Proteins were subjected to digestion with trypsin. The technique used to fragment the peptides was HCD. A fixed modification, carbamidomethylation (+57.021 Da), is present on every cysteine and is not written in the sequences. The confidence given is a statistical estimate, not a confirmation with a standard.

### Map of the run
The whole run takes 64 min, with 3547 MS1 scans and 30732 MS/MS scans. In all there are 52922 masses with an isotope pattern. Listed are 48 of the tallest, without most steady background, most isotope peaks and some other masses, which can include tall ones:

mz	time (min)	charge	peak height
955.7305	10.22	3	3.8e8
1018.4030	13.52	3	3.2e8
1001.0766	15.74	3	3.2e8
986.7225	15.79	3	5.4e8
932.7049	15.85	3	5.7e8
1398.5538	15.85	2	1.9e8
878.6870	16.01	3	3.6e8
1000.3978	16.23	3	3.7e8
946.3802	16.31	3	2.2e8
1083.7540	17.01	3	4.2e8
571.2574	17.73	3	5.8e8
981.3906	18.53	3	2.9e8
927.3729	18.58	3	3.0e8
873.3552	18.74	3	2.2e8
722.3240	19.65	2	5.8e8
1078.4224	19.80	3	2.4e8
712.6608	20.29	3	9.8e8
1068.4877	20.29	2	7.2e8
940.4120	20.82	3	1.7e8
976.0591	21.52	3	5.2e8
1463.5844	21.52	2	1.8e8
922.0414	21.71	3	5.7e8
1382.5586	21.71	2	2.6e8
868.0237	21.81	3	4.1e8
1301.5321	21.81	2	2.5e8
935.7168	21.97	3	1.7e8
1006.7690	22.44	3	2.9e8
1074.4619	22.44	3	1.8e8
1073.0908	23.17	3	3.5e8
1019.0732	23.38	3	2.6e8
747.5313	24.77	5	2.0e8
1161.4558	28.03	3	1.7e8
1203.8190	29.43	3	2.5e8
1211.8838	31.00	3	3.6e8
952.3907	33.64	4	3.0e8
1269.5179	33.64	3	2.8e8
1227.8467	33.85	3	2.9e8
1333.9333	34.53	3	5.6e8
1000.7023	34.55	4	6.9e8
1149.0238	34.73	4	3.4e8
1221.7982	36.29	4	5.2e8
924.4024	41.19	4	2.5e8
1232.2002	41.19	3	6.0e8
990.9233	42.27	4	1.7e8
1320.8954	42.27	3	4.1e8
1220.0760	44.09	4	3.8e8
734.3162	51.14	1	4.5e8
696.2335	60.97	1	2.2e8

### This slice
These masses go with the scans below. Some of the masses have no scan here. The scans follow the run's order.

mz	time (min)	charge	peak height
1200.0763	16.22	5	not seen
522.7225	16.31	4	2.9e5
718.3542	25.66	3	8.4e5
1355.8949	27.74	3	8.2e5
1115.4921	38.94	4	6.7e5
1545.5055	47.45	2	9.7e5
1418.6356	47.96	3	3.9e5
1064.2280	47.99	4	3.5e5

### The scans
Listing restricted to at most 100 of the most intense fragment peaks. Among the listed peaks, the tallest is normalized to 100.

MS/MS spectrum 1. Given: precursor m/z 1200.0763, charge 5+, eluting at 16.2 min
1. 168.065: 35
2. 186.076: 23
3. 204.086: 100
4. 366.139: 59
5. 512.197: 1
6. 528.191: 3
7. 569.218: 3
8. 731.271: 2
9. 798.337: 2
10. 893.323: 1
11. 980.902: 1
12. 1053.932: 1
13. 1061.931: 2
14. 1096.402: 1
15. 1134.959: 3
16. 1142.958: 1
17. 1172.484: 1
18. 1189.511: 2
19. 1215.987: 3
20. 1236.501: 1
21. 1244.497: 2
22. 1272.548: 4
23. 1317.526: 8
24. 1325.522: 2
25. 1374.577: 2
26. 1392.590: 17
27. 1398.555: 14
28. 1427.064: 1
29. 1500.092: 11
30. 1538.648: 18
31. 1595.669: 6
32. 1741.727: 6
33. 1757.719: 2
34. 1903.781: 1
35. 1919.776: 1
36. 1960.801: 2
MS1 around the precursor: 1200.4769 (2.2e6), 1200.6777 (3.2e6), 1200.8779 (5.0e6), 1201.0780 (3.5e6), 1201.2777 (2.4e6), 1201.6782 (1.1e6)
Peptide matches: no confident match

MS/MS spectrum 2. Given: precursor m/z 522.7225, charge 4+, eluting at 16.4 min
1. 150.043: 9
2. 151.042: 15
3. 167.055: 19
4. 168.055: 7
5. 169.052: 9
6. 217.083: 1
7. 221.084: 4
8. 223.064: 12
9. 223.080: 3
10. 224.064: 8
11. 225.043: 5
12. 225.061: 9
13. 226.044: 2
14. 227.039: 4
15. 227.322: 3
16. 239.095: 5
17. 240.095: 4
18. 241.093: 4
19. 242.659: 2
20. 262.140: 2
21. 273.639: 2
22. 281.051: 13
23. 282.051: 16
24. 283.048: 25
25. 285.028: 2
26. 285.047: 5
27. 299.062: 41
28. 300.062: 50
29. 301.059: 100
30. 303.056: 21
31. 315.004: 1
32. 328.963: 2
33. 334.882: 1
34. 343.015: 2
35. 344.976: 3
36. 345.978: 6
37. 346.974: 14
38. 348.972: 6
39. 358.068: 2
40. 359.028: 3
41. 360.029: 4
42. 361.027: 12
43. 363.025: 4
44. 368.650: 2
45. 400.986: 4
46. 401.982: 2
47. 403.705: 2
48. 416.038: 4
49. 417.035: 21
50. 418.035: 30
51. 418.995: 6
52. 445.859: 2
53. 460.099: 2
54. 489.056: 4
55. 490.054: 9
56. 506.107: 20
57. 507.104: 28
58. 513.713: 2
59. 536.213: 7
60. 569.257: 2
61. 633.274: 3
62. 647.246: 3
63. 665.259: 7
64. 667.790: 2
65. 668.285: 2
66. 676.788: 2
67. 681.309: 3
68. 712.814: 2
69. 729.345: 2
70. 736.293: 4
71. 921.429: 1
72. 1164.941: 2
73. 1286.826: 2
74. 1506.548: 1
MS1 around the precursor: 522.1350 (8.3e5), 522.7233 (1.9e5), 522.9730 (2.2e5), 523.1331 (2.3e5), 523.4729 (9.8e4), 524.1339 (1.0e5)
Peptide matches:
1. TDFAKTCVADENAENCDK, probable, 85%
2. anything else, outside chance, 15%
Explained peaks:
* 262.140 = y2
* 536.213 = y4
* 665.259 = y5
* 736.293 = y6
* 368.650 = y6^2
* 217.083 = b2
* 676.788 = b12^2
* 647.246 = y5-H2O
* 667.790 = b12-H2O^2
* 668.285 = b12-NH3^2

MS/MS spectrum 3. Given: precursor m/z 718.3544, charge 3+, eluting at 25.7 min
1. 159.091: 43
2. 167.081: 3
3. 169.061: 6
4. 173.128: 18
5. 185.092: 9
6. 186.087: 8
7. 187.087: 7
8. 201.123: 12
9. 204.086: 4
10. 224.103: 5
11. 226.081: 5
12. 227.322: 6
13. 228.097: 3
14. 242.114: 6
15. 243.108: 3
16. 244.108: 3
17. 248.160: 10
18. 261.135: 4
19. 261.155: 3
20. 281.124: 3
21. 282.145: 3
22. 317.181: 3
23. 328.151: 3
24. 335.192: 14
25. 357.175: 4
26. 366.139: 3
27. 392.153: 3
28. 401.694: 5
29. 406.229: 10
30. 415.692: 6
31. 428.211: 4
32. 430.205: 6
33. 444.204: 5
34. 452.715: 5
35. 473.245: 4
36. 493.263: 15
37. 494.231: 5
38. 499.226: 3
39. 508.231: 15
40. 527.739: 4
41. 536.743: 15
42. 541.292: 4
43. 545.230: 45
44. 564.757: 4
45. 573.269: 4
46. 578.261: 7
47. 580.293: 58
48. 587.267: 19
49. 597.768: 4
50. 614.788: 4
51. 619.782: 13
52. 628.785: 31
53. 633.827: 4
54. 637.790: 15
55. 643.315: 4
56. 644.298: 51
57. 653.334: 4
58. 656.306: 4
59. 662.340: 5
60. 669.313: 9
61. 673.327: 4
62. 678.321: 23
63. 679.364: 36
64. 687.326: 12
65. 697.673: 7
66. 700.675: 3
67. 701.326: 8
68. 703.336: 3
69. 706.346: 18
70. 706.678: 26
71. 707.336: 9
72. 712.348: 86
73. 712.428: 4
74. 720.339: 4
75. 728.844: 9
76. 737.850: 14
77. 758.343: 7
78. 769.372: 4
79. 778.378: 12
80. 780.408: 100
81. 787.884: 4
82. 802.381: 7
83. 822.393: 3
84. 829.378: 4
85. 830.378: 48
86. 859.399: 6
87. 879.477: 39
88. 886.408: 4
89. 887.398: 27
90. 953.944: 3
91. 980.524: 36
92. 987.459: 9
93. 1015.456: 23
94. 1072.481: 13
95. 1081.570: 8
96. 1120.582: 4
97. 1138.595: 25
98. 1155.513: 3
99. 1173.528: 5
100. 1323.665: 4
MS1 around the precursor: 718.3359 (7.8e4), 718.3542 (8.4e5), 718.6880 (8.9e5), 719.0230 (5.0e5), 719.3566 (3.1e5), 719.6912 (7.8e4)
Peptide matches: not identified

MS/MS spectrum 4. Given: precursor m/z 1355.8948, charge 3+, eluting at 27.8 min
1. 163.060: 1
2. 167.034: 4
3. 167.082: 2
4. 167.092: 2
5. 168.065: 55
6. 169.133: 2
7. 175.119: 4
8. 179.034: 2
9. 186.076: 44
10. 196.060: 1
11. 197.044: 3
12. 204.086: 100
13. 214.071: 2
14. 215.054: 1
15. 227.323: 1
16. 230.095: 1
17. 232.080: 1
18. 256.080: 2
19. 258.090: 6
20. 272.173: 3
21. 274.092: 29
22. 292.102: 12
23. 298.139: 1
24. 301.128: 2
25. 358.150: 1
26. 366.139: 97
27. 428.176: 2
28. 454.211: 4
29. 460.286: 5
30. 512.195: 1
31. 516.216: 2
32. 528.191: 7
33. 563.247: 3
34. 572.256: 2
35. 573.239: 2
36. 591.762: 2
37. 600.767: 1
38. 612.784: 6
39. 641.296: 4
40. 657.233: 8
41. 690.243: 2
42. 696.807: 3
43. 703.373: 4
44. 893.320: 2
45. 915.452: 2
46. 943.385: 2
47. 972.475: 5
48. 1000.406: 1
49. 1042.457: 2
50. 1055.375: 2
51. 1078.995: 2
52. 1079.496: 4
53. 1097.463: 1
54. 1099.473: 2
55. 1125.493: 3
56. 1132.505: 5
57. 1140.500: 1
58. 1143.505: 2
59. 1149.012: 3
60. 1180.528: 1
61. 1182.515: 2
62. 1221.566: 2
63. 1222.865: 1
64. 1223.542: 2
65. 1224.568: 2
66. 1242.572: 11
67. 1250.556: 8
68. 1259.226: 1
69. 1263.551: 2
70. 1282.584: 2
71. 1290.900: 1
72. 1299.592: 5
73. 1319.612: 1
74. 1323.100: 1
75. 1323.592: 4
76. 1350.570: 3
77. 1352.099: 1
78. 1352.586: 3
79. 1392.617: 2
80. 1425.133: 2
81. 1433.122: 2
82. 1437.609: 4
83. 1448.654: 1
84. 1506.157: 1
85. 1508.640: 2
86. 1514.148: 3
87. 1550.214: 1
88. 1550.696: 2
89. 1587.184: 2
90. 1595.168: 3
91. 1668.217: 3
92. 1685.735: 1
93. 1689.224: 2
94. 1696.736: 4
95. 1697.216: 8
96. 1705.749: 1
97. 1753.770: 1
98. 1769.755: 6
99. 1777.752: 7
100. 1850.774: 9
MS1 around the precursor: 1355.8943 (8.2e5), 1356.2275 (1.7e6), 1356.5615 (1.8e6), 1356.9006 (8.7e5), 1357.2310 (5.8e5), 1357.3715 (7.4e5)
Peptide matches:
1. MEEPQAAADVSLHNFSAR with an N-glycan of about 2093 Da, composition not settled, probable, 90%
Explained peaks:
* 175.119 = y1
* 943.385 = b9
* 1042.457 = b10
* 1242.572 = b12
* 1224.568 = b12-H2O
* 168.065 = HexNAc-2H2O oxonium
* 186.076 = HexNAc-H2O oxonium
* 204.086 = HexNAc oxonium
* 366.139 = HexHexNAc oxonium
* 512.195 = HexHexNAcFuc oxonium
* 528.191 = Hex2HexNAc oxonium
* 1352.099 = Y4^2
* 1433.122 = Y5^2

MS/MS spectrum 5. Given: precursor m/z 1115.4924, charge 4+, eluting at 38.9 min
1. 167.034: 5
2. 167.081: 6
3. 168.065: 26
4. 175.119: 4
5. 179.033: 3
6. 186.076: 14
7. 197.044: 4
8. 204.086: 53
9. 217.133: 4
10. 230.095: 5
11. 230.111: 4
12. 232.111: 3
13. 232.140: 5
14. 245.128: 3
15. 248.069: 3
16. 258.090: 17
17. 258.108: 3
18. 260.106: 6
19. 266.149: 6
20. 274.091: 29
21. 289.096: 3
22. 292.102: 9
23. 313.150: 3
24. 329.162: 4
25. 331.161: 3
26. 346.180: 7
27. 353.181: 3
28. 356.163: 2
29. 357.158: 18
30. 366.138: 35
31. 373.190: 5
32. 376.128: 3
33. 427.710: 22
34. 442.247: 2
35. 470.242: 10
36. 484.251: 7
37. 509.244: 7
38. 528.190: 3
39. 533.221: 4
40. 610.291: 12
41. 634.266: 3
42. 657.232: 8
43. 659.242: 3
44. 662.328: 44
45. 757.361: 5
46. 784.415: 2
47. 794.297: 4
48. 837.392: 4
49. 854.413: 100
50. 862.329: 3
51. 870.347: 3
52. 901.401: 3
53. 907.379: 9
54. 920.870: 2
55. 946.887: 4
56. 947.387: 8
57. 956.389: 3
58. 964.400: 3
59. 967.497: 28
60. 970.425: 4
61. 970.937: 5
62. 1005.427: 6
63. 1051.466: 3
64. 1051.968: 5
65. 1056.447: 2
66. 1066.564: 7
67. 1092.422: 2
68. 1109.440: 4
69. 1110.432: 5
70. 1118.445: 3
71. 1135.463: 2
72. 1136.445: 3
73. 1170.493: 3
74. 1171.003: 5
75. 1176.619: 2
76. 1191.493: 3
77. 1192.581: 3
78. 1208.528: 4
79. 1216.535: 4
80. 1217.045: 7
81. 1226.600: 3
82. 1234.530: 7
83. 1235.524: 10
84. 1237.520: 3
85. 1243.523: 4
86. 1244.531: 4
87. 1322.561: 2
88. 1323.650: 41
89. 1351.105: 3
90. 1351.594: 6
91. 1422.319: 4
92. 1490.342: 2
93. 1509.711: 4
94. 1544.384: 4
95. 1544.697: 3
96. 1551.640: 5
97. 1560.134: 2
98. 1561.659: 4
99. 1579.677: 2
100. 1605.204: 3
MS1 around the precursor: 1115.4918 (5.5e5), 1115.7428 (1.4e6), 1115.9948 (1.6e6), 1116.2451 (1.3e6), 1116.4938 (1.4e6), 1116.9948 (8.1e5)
Peptide matches: not identified

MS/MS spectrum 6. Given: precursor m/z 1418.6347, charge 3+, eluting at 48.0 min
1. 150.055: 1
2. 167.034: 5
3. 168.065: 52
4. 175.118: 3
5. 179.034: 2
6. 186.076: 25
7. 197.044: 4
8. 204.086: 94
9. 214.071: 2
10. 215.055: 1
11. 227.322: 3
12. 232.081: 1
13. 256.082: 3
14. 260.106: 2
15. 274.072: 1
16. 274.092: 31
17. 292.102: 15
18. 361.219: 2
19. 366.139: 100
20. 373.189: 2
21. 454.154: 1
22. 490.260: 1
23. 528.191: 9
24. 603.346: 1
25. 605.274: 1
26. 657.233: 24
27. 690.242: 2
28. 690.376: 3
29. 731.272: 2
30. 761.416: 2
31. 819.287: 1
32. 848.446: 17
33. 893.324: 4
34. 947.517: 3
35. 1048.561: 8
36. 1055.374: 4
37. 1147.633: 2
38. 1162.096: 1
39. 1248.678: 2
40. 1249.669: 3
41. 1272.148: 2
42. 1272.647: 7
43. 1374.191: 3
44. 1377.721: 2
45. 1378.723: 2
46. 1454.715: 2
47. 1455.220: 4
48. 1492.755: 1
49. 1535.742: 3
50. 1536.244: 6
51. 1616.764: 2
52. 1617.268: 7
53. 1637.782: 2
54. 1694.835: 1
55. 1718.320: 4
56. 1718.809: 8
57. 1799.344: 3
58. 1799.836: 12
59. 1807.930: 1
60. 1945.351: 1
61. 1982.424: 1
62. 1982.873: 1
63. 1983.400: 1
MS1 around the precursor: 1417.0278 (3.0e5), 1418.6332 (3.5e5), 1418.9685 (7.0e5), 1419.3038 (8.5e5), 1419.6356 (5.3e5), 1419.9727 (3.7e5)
Peptide matches:
1. KLQHFHRTVLNFSSATDLLCR plus an N-glycan near 1711 Da; its composition is open, probable, 90%
Explained peaks:
* 175.118 = y1
* 947.517 = b7
* 1048.561 = b8
* 1147.633 = b9
* 761.416 = b12^2
* 168.065 = HexNAc-2H2O oxonium
* 186.076 = HexNAc-H2O oxonium
* 204.086 = HexNAc oxonium
* 274.092 = NeuAc-H2O oxonium
* 292.102 = NeuAc oxonium
* 366.139 = HexHexNAc oxonium
* 528.191 = Hex2HexNAc oxonium
* 657.233 = HexHexNAcNeuAc oxonium
* 1272.148 = Y0^2
* 1718.320 = Y5^2
* 1272.647 = Y0^2 isotope
* 1718.809 = Y5^2 isotope

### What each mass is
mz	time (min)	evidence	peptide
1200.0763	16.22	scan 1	no label
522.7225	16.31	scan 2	TDFAKTCVADENAENCDK
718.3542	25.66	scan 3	no label
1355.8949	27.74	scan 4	MEEPQAAADVSLHNFSAR plus an N-glycan near 2093 Da; its composition is open
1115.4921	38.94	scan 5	no label
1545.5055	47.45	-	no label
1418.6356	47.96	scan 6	KLQHFHRTVLNFSSATDLLCR with an N-glycan of about 1711 Da, composition not settled
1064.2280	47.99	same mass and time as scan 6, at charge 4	KLQHFHRTVLNFSSATDLLCR with an N-glycan of about 1711 Da, composition not settled